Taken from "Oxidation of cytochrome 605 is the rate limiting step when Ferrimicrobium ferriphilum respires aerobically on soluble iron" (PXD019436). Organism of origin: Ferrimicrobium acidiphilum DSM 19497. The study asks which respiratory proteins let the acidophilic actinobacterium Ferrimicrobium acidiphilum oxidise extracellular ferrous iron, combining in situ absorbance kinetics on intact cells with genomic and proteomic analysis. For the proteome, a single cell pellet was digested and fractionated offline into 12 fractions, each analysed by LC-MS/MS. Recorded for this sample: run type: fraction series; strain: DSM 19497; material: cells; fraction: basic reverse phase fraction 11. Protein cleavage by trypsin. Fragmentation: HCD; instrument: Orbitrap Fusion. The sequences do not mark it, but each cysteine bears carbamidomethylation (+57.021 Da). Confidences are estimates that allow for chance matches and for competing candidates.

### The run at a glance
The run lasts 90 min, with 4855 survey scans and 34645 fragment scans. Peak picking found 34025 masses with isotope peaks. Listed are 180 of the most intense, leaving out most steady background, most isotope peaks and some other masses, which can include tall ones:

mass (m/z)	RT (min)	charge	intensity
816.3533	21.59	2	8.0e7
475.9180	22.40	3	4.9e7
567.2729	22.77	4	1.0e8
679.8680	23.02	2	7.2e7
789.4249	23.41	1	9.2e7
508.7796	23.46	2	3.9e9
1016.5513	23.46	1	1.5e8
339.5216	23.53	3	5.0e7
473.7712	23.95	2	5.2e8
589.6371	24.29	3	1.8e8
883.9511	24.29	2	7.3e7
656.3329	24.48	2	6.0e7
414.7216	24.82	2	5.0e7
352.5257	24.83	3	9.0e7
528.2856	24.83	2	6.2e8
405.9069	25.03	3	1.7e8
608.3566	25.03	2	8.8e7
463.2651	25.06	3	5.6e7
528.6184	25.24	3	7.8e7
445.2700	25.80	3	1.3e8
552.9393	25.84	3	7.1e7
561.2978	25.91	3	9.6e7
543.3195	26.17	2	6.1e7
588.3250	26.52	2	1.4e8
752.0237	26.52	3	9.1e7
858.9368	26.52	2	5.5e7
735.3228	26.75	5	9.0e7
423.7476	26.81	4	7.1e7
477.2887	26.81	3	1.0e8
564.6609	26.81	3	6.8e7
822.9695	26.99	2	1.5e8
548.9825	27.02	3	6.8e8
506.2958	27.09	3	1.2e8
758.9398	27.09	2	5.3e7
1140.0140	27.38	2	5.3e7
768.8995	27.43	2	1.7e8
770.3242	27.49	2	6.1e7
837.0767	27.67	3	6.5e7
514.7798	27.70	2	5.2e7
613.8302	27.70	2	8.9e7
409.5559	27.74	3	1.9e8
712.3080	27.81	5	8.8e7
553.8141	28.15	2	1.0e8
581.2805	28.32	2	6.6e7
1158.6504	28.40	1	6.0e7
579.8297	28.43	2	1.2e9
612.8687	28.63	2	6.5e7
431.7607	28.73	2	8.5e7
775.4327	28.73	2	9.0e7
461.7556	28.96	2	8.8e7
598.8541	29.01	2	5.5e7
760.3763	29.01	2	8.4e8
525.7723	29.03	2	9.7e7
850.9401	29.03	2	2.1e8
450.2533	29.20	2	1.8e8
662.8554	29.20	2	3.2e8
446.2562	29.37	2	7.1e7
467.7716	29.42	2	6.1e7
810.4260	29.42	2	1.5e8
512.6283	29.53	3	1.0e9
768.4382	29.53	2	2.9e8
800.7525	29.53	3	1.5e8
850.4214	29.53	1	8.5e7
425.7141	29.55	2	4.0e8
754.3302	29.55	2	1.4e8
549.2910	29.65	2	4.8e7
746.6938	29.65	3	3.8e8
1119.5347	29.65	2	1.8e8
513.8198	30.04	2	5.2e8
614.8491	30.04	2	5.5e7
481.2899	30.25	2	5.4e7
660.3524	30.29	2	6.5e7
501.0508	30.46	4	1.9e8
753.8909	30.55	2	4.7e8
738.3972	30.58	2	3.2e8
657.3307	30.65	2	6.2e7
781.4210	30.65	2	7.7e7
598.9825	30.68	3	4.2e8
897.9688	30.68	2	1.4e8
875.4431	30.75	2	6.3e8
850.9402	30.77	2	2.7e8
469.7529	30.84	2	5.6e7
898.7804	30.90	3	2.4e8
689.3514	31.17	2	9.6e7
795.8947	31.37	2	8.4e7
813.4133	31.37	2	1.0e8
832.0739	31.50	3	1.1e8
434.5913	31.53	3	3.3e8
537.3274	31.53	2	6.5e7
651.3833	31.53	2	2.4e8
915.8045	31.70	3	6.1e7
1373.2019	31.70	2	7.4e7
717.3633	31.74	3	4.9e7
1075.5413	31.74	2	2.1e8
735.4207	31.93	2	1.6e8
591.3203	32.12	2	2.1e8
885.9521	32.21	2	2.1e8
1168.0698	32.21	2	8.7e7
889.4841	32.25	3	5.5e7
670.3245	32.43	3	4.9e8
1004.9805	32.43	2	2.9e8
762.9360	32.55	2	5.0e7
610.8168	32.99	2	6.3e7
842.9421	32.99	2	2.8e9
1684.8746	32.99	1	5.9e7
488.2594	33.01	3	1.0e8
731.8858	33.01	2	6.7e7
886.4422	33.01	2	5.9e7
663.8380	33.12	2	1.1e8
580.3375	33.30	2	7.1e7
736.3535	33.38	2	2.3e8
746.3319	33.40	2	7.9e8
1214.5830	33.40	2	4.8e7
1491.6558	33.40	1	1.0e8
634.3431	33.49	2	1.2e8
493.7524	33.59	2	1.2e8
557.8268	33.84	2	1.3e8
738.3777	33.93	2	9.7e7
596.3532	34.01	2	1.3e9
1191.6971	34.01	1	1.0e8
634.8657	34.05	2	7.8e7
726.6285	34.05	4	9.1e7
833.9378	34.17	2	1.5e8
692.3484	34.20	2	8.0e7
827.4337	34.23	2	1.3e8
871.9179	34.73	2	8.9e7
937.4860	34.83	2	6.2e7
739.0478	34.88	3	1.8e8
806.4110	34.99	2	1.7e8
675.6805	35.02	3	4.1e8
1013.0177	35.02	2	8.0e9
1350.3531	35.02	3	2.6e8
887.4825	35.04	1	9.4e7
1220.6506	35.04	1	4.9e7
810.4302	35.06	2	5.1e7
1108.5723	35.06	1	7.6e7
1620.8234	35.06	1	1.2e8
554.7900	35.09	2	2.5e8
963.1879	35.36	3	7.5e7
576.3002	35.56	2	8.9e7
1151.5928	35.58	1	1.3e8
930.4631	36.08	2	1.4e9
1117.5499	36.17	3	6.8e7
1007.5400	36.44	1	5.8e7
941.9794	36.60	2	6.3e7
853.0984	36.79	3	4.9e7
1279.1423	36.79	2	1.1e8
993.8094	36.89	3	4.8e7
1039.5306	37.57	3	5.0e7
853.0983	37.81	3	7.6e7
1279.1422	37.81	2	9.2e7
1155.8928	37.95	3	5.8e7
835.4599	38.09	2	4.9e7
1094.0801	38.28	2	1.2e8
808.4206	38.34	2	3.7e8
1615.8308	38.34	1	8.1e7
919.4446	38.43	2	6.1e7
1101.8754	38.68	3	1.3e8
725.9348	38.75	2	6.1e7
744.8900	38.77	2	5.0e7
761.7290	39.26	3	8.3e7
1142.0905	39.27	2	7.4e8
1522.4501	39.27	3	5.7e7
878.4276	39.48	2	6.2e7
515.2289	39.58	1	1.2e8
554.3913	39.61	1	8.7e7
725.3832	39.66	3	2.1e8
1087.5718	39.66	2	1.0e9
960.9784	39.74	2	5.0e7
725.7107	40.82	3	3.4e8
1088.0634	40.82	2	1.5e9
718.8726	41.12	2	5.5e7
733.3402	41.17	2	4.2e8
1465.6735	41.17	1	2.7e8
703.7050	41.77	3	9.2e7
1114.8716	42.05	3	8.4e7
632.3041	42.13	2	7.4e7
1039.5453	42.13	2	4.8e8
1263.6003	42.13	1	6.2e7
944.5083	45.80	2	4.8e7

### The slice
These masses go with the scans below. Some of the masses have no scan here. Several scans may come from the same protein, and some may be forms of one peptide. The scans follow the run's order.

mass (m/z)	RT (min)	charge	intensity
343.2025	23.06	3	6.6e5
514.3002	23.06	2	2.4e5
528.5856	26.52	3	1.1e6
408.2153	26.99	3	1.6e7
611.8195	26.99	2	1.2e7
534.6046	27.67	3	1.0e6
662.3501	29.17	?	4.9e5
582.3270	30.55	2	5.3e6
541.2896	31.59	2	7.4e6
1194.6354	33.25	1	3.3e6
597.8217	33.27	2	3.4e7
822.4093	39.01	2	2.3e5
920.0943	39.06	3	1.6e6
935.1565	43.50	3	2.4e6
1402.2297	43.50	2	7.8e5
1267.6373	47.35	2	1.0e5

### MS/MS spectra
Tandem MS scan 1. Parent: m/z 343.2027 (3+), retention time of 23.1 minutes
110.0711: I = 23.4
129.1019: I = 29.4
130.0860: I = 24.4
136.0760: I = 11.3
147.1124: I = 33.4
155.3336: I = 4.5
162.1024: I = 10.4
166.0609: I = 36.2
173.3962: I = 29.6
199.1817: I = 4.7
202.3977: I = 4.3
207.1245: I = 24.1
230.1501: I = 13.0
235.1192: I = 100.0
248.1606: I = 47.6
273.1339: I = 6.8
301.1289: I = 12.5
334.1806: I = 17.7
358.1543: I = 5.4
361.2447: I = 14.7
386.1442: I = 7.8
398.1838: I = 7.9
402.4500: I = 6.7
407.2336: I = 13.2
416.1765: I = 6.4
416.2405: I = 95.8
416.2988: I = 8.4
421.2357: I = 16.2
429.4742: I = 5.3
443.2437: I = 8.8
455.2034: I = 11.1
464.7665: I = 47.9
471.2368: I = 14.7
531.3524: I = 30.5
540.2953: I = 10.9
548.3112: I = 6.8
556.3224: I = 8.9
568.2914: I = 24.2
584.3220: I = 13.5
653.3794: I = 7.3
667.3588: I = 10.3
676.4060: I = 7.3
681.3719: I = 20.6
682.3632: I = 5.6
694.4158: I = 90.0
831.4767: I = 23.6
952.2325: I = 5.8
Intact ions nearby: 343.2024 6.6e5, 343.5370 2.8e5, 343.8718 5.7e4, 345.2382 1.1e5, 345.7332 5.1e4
Candidates:
#1 VPHYGLLTK - 0.99
Source protein: Cysteine--tRNA ligase (cysS2, A0A0D8FT03)
Peak assignments: y1 at 147.1124; y2 at 248.1606; y3 at 361.2447; y5 at 531.3524; y6 at 694.4158; y7 at 831.4767; y7^2 at 416.2405; y8^2 at 464.7665; b6 at 667.3588; b6^2 at 334.1806; y1-H2O at 129.1019; y1-NH3 at 130.0860; y2-H2O at 230.1501; y6-H2O at 676.4060; y7-H2O^2 at 407.2336; int. PH-CO at 207.1245; int. PH at 235.1192; int. HY-CO at 273.1339; int. HY at 301.1289; int. HYG at 358.1543; int. PHY at 398.1838; int. PHYG at 455.2034; int. HYGL at 471.2368; int. PHYGL at 568.2914; int. PHYGLL at 681.3719; immonium H at 110.0711; immonium Y at 136.0760

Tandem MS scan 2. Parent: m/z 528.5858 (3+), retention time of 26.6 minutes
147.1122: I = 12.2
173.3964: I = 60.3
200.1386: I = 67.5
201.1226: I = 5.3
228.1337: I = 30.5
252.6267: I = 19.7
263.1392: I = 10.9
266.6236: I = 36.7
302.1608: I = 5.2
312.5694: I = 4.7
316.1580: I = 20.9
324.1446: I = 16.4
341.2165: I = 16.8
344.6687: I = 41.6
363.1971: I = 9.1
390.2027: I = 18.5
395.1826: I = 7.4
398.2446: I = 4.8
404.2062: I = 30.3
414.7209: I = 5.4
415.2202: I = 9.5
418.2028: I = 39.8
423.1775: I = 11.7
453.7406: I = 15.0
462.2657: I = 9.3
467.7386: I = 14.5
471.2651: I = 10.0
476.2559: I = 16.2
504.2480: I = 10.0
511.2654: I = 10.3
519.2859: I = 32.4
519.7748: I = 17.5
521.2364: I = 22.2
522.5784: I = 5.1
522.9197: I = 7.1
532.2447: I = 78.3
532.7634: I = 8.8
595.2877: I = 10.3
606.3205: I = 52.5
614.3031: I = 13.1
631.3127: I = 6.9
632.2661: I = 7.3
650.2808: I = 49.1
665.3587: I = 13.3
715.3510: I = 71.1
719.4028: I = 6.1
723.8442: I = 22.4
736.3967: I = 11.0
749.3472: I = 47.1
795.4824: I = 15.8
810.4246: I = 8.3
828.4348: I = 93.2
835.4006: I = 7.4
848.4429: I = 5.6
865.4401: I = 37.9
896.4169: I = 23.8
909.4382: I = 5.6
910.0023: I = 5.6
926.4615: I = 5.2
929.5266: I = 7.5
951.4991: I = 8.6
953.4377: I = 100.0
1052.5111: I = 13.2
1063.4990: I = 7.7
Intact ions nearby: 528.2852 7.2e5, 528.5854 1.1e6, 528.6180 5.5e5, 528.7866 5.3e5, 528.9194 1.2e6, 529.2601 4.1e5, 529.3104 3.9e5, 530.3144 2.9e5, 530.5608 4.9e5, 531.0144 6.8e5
Candidates:
#1 HWAHVGFVEMGGEK - 0.99
Source protein: Cysteine--tRNA ligase (cysS2, A0A0D8FT03)
Peak assignments: y1 at 147.1122; y4 at 390.2027; y5 at 521.2364; y6 at 650.2808; y7 at 749.3472; y8 at 896.4169; y9 at 953.4377; y10 at 1052.5111; y11^2 at 595.2877; y13^2 at 723.8442; b2 at 324.1446; b3 at 395.1826; b4 at 532.2447; b4^2 at 266.6236; b5 at 631.3127; b5^2 at 316.1580; b6^2 at 344.6687; b7 at 835.4006; b7^2 at 418.2028; b8^2 at 467.7386; b9 at 1063.4990; y6-H2O at 632.2661; a4 at 504.2480; p-H2O^3 at 522.5784

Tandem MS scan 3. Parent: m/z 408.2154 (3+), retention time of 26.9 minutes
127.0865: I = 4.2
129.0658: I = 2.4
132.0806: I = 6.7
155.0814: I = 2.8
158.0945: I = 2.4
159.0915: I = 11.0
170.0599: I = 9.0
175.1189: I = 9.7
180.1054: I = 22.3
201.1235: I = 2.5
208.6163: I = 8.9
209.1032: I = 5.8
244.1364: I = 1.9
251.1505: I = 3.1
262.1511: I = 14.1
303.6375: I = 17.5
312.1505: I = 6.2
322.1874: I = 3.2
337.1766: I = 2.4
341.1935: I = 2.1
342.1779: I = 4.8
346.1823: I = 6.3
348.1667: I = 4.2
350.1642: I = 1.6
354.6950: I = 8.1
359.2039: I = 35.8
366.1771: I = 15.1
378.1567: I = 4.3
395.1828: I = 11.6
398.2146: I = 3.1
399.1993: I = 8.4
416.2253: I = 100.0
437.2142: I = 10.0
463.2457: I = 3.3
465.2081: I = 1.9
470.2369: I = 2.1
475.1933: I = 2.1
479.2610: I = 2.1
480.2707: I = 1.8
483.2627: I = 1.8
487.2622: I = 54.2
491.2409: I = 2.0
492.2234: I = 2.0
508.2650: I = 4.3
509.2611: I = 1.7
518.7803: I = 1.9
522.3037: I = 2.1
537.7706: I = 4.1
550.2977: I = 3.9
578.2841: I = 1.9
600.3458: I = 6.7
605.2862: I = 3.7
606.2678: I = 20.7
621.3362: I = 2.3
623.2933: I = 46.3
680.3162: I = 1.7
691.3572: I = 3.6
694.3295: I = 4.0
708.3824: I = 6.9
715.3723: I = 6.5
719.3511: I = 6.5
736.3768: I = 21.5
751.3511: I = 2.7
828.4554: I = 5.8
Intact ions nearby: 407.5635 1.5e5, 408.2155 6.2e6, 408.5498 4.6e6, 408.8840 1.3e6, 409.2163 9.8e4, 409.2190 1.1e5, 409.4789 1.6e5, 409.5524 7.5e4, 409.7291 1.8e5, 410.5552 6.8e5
Candidates:
#1 WAHLDIAGPSR - 0.99
Source protein: Probable cytosol aminopeptidase (pepA, A0A0D8FY16)
Peak assignments: y1 at 175.1189; y2 at 262.1511; y3 at 359.2039; y3^2 at 180.1054; y4 at 416.2253; y4^2 at 208.6163; y5 at 487.2622; y5^2 at 244.1364; y6 at 600.3458; y7 at 715.3723; y8 at 828.4554; y9^2 at 483.2627; y10^2 at 518.7803; b3 at 395.1828; b4 at 508.2650; b5 at 623.2933; b5^2 at 312.1505; b6 at 736.3768; y1-NH3 at 158.0945; y3-H2O at 341.1935; y3-NH3 at 342.1779; y4-H2O at 398.2146; y4-NH3 at 399.1993; y5-NH3 at 470.2369; b5-H2O at 605.2862; a4 at 480.2707; a6 at 708.3824; int. GP-CO at 127.0865; int. AG at 129.0658; int. GP at 155.0814; int. AH at 209.1032; int. HL at 251.1505; int. AHL at 322.1874; int. HLD at 366.1771; int. AHLD at 437.2142; int. HLDI at 479.2610; immonium W at 159.0915

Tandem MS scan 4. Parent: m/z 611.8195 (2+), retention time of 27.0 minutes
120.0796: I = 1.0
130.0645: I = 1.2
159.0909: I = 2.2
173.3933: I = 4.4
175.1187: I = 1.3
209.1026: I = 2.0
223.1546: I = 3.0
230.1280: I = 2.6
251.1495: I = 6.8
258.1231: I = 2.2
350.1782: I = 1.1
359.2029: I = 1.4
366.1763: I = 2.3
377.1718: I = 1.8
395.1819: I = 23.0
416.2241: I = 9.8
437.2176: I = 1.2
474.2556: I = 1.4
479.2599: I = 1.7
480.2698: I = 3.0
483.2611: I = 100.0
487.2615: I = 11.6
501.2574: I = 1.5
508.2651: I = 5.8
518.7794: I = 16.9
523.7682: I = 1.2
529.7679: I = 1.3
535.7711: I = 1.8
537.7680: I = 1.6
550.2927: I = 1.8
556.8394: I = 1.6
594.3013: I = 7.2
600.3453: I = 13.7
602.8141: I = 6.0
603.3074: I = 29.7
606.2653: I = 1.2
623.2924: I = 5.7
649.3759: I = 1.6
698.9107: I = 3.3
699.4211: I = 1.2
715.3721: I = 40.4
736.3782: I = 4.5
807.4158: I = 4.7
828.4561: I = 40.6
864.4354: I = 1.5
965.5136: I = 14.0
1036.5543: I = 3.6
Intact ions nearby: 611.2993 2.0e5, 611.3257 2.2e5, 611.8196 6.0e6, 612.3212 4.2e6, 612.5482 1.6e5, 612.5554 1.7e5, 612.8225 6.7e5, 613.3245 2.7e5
The same neutral mass as scan 3, at another charge and at about the same time. The peaks in common include scan 3's y3, y4, y5, y6, y7, y8, y9^2 and y10^2.
Candidates:
#1 WAHLDIAGPSR - 0.99
Source protein: Probable cytosol aminopeptidase (pepA, A0A0D8FY16)
Peak assignments: y1 at 175.1187; y3 at 359.2029; y4 at 416.2241; y5 at 487.2615; y6 at 600.3453; y7 at 715.3721; y8 at 828.4561; y9 at 965.5136; y9^2 at 483.2611; y10 at 1036.5543; y10^2 at 518.7794; b2 at 258.1231; b3 at 395.1819; b4 at 508.2651; b5 at 623.2924; b6 at 736.3782; b7 at 807.4158; b8 at 864.4354; y9-H2O^2 at 474.2556; b3-H2O at 377.1718; a2 at 230.1280; a4 at 480.2698; p-H2O^2 at 602.8141; p-NH3^2 at 603.3074; int. AH at 209.1026; int. HL-CO at 223.1546; int. HL at 251.1495; int. HLD at 366.1763; int. HLDI at 479.2599; immonium W at 159.0909

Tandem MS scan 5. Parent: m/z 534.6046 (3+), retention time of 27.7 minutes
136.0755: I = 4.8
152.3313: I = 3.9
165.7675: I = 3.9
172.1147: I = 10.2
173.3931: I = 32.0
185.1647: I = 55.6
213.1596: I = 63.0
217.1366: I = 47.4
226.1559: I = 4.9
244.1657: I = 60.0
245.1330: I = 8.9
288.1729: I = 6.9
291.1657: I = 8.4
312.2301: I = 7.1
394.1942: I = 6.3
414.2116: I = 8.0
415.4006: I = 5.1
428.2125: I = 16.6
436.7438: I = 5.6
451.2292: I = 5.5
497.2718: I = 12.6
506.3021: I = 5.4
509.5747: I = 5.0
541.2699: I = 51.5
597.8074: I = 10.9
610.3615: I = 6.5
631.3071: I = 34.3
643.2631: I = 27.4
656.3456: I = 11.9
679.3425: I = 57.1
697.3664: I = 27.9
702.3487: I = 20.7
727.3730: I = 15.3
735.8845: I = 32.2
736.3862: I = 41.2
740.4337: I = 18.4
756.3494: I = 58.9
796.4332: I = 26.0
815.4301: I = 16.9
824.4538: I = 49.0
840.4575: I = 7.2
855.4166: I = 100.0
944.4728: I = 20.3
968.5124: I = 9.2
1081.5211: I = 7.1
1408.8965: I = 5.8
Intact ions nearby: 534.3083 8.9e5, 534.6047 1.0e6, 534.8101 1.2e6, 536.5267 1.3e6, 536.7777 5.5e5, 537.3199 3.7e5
Candidates:
#1 MIYLHELAPNEGSK - 0.99
Source protein: Large ribosomal subunit protein uL15 (rplO, A0A0D8FX62)
Peak assignments: y3 at 291.1657; y6 at 631.3071; y7 at 702.3487; y8 at 815.4301; y9 at 944.4728; y10 at 1081.5211; y10^2 at 541.2699; y11^2 at 597.8074; y12^2 at 679.3425; y13^2 at 735.8845; b2 at 245.1330; b6^2 at 394.1942; y13-NH3^2 at 727.3730; a2 at 217.1366; int. YLH at 414.2116; int. HELA at 451.2292; immonium Y at 136.0755; y13^2 M+1 at 736.3862

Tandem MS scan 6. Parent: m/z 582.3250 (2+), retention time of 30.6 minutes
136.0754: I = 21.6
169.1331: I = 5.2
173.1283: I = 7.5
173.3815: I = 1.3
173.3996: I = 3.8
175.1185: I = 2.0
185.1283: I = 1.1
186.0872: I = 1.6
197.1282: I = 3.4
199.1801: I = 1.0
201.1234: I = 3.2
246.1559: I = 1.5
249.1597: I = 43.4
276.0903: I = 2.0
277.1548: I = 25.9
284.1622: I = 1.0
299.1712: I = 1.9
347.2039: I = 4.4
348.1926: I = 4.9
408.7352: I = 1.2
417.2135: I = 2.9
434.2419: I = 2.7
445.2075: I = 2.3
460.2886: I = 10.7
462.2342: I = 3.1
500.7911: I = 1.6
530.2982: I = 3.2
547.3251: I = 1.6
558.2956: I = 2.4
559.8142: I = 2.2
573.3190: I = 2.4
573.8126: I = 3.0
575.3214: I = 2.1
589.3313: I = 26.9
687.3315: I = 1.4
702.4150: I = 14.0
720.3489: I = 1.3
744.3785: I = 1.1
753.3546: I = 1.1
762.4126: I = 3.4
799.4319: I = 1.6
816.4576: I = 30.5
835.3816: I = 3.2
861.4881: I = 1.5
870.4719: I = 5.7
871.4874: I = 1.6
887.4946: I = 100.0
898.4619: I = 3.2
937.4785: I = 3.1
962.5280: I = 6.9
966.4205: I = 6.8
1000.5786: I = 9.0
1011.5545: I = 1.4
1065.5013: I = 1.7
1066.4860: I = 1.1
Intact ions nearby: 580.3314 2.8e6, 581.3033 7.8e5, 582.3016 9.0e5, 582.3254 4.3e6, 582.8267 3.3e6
Candidates:
#1 YLANLELTAR - 0.99
Source protein: ATP-binding protein (FEAC_07720, A0A0D8FVM5)
Peak assignments: y1 at 175.1185; y2 at 246.1559; y3 at 347.2039; y4 at 460.2886; y5 at 589.3313; y6 at 702.4150; y7 at 816.4576; y7^2 at 408.7352; y8 at 887.4946; y9 at 1000.5786; y9^2 at 500.7911; b2 at 277.1548; b3 at 348.1926; b4 at 462.2342; b5 at 575.3214; y8-NH3 at 870.4719; b4-NH3 at 445.2075; b5-NH3 at 558.2956; b6-NH3 at 687.3315; b7-H2O at 799.4319; a2 at 249.1597; a4 at 434.2419; a5 at 547.3251; p-H2O^2 at 573.3190; p-NH3^2 at 573.8126; int. LA at 185.1283; int. AN at 186.0872; int. LAN at 299.1712; immonium Y at 136.0754

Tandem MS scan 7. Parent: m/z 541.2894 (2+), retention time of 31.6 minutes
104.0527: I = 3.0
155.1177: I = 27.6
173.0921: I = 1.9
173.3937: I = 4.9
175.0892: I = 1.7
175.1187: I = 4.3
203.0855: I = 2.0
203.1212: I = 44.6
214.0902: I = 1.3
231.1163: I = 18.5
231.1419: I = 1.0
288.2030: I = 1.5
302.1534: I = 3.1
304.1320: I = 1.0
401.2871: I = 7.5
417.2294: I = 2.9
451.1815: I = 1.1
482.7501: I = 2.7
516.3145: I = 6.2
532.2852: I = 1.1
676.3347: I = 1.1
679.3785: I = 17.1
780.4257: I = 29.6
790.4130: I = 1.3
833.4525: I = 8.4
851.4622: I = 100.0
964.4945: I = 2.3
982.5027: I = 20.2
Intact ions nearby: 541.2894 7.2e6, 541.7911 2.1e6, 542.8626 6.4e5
Candidates:
#1 VMATYDLLR - 0.99
Source protein: Cysteine--tRNA ligase (cysS2, A0A0D8FT03)
Peak assignments: y1 at 175.1187; y2 at 288.2030; y3 at 401.2871; y4 at 516.3145; y5 at 679.3785; y6 at 780.4257; y7 at 851.4622; y8 at 982.5027; b2 at 231.1163; b3 at 302.1534; y7-H2O at 833.4525; y7-H2O^2 at 417.2294; y8-H2O at 964.4945; y8-H2O^2 at 482.7501; a2 at 203.1212; p-H2O^2 at 532.2852; int. AT at 173.0921; int. MA-CO at 175.0892; int. MA at 203.0855; int. MAT at 304.1320; int. ATYD at 451.1815; immonium M at 104.0527

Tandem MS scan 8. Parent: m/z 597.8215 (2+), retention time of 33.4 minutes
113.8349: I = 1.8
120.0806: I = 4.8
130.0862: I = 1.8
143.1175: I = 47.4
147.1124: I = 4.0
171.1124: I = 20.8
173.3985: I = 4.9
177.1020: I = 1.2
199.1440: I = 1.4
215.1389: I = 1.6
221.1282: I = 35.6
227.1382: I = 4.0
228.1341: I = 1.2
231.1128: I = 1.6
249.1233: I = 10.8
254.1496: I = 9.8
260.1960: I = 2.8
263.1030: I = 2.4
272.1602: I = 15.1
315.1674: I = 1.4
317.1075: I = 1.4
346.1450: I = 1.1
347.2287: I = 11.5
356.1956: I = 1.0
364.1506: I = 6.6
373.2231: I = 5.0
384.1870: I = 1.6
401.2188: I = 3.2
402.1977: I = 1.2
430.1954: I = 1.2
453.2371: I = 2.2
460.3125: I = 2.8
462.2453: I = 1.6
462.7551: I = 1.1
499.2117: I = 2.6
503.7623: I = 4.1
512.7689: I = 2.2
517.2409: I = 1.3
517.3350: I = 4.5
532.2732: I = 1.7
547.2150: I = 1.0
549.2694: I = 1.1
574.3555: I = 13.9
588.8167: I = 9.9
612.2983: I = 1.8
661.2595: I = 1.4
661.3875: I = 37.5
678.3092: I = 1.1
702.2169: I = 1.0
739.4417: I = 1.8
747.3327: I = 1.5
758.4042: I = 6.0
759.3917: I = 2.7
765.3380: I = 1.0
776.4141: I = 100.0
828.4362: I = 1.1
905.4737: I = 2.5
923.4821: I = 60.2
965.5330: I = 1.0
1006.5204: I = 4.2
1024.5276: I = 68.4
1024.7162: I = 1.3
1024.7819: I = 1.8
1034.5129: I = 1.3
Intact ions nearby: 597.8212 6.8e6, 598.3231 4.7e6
Candidates:
#1 GITFDSGGLSLK - 0.99
Source protein: Probable cytosol aminopeptidase (pepA, A0A0D8FY16)
Peak assignments: y1 at 147.1124; y2 at 260.1960; y3 at 347.2287; y4 at 460.3125; y5 at 517.3350; y6 at 574.3555; y7 at 661.3875; y8 at 776.4141; y9 at 923.4821; y9^2 at 462.2453; y10 at 1024.5276; y10^2 at 512.7689; b2 at 171.1124; b3 at 272.1602; b7 at 678.3092; y1-NH3 at 130.0862; y8-H2O at 758.4042; y8-NH3 at 759.3917; y9-H2O at 905.4737; y9-H2O^2 at 453.2371; y10-H2O at 1006.5204; y10-H2O^2 at 503.7623; b3-H2O at 254.1496; b4-H2O at 401.2188; a2 at 143.1175; p-H2O^2 at 588.8167; int. IT at 215.1389; int. TF-CO at 221.1282; int. GGL at 228.1341; int. TF-H2O at 231.1128; int. TF at 249.1233; int. FD at 263.1030; int. SGGL at 315.1674; int. DSGG at 317.1075; int. TFD at 364.1506; immonium F at 120.0806

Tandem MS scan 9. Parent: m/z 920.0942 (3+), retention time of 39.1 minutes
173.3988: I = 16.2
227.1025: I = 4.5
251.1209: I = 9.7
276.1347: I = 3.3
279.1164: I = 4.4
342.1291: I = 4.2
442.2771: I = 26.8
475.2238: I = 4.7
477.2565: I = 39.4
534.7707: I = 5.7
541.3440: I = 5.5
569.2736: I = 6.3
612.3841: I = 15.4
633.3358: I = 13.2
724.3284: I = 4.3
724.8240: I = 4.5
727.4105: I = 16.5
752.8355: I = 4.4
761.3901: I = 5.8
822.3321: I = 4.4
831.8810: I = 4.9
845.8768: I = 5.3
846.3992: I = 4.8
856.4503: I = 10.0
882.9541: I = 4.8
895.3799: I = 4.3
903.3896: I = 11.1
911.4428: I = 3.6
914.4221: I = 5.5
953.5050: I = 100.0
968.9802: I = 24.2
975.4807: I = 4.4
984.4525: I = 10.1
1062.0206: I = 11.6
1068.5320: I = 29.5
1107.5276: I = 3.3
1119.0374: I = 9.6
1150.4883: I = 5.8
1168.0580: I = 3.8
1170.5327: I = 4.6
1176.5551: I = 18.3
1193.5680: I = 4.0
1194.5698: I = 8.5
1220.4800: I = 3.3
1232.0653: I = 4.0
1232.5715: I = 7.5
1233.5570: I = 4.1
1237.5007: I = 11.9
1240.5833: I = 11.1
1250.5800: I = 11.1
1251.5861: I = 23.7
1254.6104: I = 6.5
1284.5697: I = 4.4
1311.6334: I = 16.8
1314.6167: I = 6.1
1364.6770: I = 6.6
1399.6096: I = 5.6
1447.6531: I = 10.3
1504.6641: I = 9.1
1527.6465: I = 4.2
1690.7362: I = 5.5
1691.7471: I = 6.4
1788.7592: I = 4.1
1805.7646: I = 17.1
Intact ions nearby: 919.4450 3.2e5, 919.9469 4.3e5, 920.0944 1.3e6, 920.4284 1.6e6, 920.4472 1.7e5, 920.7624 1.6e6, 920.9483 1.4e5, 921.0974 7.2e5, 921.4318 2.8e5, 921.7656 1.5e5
Candidates:
#1 MFQDNWGDRSPLGWDPEDAVPVAR - 0.99
Source protein: Enoyl-[acyl-carrier-protein] reductase [NADH] (inhA, A0A0D8FYU6)
Peak assignments: y4 at 442.2771; y5 at 541.3440; y6 at 612.3841; y7 at 727.4105; y8 at 856.4503; y9 at 953.5050; y9^2 at 477.2565; y10 at 1068.5320; y10^2 at 534.7707; y11 at 1254.6104; y12 at 1311.6334; y14^2 at 761.3901; y16^2 at 882.9541; y18^2 at 968.9802; y19^2 at 1062.0206; y20^2 at 1119.0374; y21^2 at 1176.5551; y22^2 at 1240.5833; b2 at 279.1164; b6 at 822.3321; b10 at 1237.5007; b12 at 1447.6531; b12^2 at 724.3284; b13 at 1504.6641; b13^2 at 752.8355; b14 at 1690.7362; b14^2 at 845.8768; b15 at 1805.7646; b15^2 at 903.3896; y22-NH3^2 at 1232.0653; b10-NH3 at 1220.4800; b15-NH3 at 1788.7592; a2 at 251.1209; p-NH3^3 at 914.4221; int. PE at 227.1025; int. FQ at 276.1347; int. DPE at 342.1291; int. PLGWD at 569.2736; b12^2 M+1 at 724.8240; y22-NH3^2 M+1 at 1232.5715; b14 M+1 at 1691.7471
Probable co-eluting peptide: MLTEIGSMENVPDFVR, charge 2, m/z 919.44; its peaks: b4 at 475.2238; y5 at 633.3358; y10 at 1193.5680; y11 at 1250.5800

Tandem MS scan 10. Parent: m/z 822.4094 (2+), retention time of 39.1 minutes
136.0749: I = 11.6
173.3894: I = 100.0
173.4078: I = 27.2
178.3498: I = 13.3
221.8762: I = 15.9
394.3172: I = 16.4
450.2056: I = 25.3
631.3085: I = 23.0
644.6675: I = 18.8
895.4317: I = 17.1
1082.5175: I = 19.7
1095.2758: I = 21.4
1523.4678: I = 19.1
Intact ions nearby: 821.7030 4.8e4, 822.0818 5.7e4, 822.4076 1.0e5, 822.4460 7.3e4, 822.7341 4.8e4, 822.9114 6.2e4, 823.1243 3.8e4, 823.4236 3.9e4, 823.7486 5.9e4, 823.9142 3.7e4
Candidates:
#1 [+42.0106]-MIYLHELAPNEGSK - 0.60
Source protein: Large ribosomal subunit protein uL15 (rplO, A0A0D8FX62), if the peptide is right
Peak assignments: y6 at 631.3085; b3 at 450.2056; immonium Y at 136.0749

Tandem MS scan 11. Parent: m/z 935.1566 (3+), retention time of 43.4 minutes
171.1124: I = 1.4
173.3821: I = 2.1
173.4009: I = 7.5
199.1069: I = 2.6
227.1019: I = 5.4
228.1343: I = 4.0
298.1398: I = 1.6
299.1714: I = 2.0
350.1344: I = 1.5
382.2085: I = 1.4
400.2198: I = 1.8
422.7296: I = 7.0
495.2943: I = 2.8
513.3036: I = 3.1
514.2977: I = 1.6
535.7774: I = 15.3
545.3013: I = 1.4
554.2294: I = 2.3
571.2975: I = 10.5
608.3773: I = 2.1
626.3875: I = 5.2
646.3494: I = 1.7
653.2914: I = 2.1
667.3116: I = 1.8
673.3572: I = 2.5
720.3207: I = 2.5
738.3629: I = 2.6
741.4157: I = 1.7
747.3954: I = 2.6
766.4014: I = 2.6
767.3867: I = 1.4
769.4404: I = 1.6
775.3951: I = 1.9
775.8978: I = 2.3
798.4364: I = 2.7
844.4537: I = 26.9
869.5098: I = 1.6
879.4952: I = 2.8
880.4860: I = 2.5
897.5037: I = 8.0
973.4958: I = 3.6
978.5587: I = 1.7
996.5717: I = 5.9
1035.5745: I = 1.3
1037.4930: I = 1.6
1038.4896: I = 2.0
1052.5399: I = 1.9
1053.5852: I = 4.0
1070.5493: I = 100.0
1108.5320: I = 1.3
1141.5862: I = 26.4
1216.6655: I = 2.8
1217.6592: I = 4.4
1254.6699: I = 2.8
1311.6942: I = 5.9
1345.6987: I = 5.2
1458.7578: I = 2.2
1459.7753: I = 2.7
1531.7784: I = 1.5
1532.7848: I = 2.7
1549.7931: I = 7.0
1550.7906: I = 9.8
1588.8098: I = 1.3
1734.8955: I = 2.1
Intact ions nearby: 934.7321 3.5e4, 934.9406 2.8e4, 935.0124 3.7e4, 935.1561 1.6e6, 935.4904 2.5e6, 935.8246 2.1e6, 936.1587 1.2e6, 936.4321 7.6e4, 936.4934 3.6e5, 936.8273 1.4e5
Candidates:
#1 VQATLIDGVVGYEFGIAPEPTTEQLR - 0.99
Source protein: Probable cytosol aminopeptidase (pepA, A0A0D8FY16)
Peak assignments: y4 at 545.3013; y5 at 646.3494; y6 at 747.3954; y7 at 844.4537; y7^2 at 422.7296; y8 at 973.4958; y9 at 1070.5493; y9^2 at 535.7774; y10 at 1141.5862; y10^2 at 571.2975; y11 at 1254.6699; y12 at 1311.6942; y13 at 1458.7578; b2 at 228.1343; b3 at 299.1714; b4 at 400.2198; b5 at 513.3036; b6 at 626.3875; b7 at 741.4157; b8 at 798.4364; b9 at 897.5037; b10 at 996.5717; b11 at 1053.5852; b12 at 1216.6655; b13 at 1345.6987; b15 at 1549.7931; y9-H2O at 1052.5399; b4-H2O at 382.2085; b5-H2O at 495.2943; b6-H2O at 608.3773; b9-H2O at 879.4952; b9-NH3 at 880.4860; b10-H2O at 978.5587; b11-H2O at 1035.5745; b15-H2O at 1531.7784; a9 at 869.5098; int. GI at 171.1124; int. PT at 199.1069; int. PE at 227.1019; int. APE at 298.1398; int. GYE at 350.1344; b15-H2O M+1 at 1532.7848; b15 M+1 at 1550.7906

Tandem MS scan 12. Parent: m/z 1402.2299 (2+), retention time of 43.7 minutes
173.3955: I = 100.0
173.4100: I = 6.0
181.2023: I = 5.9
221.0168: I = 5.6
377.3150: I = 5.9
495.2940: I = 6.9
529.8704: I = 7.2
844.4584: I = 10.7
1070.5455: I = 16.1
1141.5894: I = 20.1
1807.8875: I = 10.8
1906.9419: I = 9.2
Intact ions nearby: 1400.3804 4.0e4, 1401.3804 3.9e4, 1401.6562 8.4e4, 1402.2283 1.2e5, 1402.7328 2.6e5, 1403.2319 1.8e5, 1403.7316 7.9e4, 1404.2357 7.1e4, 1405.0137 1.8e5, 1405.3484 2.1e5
The same neutral mass as scan 11, in a different charge state and at about the same time. Shared peaks include that scan's y7, y9 and y10.
Candidates:
#1 VQATLIDGVVGYEFGIAPEPTTEQLR - 0.60
Source protein: Probable cytosol aminopeptidase (pepA, A0A0D8FY16), if the peptide is right
Peak assignments: y7 at 844.4584; y9 at 1070.5455; y10 at 1141.5894; y16 at 1807.8875; y17 at 1906.9419; b5-H2O at 495.2940

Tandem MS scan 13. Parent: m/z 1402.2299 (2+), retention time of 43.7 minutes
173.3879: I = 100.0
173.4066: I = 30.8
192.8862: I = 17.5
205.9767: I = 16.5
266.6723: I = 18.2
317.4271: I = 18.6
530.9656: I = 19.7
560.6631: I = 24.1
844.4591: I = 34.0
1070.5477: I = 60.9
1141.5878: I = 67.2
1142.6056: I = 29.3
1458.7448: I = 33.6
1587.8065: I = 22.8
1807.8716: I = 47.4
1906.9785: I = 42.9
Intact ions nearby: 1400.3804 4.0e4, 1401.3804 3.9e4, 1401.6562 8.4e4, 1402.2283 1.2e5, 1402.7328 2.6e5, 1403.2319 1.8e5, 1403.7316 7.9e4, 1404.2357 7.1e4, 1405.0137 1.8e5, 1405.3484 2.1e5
Same neutral mass as scan 11, in a different charge state and at about the same time. Recurring here: scan 11's y7, y9, y10 and y13.
Candidates:
#1 VQATLIDGVVGYEFGIAPEPTTEQLR - 0.90
Source protein: Probable cytosol aminopeptidase (pepA, A0A0D8FY16)
Peak assignments: y7 at 844.4591; y9 at 1070.5477; y10 at 1141.5878; y13 at 1458.7448; y14 at 1587.8065; y16 at 1807.8716; y17 at 1906.9785

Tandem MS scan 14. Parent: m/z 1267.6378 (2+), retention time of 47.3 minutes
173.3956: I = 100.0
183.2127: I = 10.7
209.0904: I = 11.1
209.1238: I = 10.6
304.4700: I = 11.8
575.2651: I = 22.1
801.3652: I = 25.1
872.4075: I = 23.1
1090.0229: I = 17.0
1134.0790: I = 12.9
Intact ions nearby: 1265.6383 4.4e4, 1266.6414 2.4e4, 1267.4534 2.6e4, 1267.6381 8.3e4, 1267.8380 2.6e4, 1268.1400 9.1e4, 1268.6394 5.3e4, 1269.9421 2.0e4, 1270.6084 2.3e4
Relative to scan 13, this peptide measures about 269.18 Da lighter. Moved by the same mass: scan 13's y7 to 575.2651 (y5 here), y9 to 801.3652 (y7 here), y10 to 872.4075 (y8 here).
Candidates:
#1 VQATLIDGVVGYEFGIAPEPTTEQ - 0.60
Source protein: Probable cytosol aminopeptidase (pepA, A0A0D8FY16), if the peptide is right
Peak assignments: y5 at 575.2651; y7 at 801.3652; y8 at 872.4075

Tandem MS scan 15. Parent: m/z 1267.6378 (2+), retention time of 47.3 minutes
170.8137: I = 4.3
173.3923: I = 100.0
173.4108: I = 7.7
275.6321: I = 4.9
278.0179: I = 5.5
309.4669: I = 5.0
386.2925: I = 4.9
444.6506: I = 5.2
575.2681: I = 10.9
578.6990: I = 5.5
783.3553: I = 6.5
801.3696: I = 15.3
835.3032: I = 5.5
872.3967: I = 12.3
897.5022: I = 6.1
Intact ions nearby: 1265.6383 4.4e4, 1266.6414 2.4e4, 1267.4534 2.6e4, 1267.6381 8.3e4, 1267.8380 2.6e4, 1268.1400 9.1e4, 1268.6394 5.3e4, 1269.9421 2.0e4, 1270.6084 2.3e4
Relative to scan 13, the neutral mass is about 269.18 Da lighter. Moved by the same mass: that scan's y7 to 575.2681 (y5 here), y9 to 801.3696 (y7 here), y10 to 872.3967 (y8 here).
Candidates:
#1 VQATLIDGVVGYEFGIAPEPTTEQ - 0.60
Source protein: Probable cytosol aminopeptidase (pepA, A0A0D8FY16), if the peptide is right
Peak assignments: y5 at 575.2681; y7 at 801.3696; y8 at 872.3967; b9 at 897.5022; y7-H2O at 783.3553

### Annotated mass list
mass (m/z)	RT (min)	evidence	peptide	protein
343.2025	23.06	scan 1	VPHYGLLTK	cysS2
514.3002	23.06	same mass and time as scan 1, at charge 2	VPHYGLLTK	cysS2
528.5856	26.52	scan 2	HWAHVGFVEMGGEK	cysS2
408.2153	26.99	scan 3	WAHLDIAGPSR	pepA
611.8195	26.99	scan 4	WAHLDIAGPSR	pepA
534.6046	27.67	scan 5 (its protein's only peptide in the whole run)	MIYLHELAPNEGSK	rplO (rests on one peptide)
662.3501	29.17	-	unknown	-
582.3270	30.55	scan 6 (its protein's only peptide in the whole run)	YLANLELTAR	ATP-binding protein (A0A0D8FVM5) (rests on one peptide)
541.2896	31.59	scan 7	VMATYDLLR	cysS2
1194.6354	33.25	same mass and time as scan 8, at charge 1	GITFDSGGLSLK	pepA
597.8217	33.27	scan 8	GITFDSGGLSLK	pepA
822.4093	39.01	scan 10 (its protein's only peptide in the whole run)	[+42.0106]-MIYLHELAPNEGSK (uncertain)	rplO, if the peptide is right (rests on one peptide)
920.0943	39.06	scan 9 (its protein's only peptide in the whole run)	MFQDNWGDRSPLGWDPEDAVPVAR	inhA (rests on one peptide)
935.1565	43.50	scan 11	VQATLIDGVVGYEFGIAPEPTTEQLR	pepA
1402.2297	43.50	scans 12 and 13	VQATLIDGVVGYEFGIAPEPTTEQLR	pepA
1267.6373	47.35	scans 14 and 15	VQATLIDGVVGYEFGIAPEPTTEQ (uncertain)	pepA, if the peptide is right

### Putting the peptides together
- Scans 1, 2 and 7: 3 peptides of Cysteine--tRNA ligase (cysS2, A0A0D8FT03). These scans cover residues 43-51, 148-156 and 251-264 of its 449 residues.
- Scans 3, 4, 8, 11 and 13: 3 peptides of Probable cytosol aminopeptidase (pepA, A0A0D8FY16). These scans cover residues 31-56, 223-234 and 415-425 of its 454 residues. Scans 12, 14 and 15 may belong here too.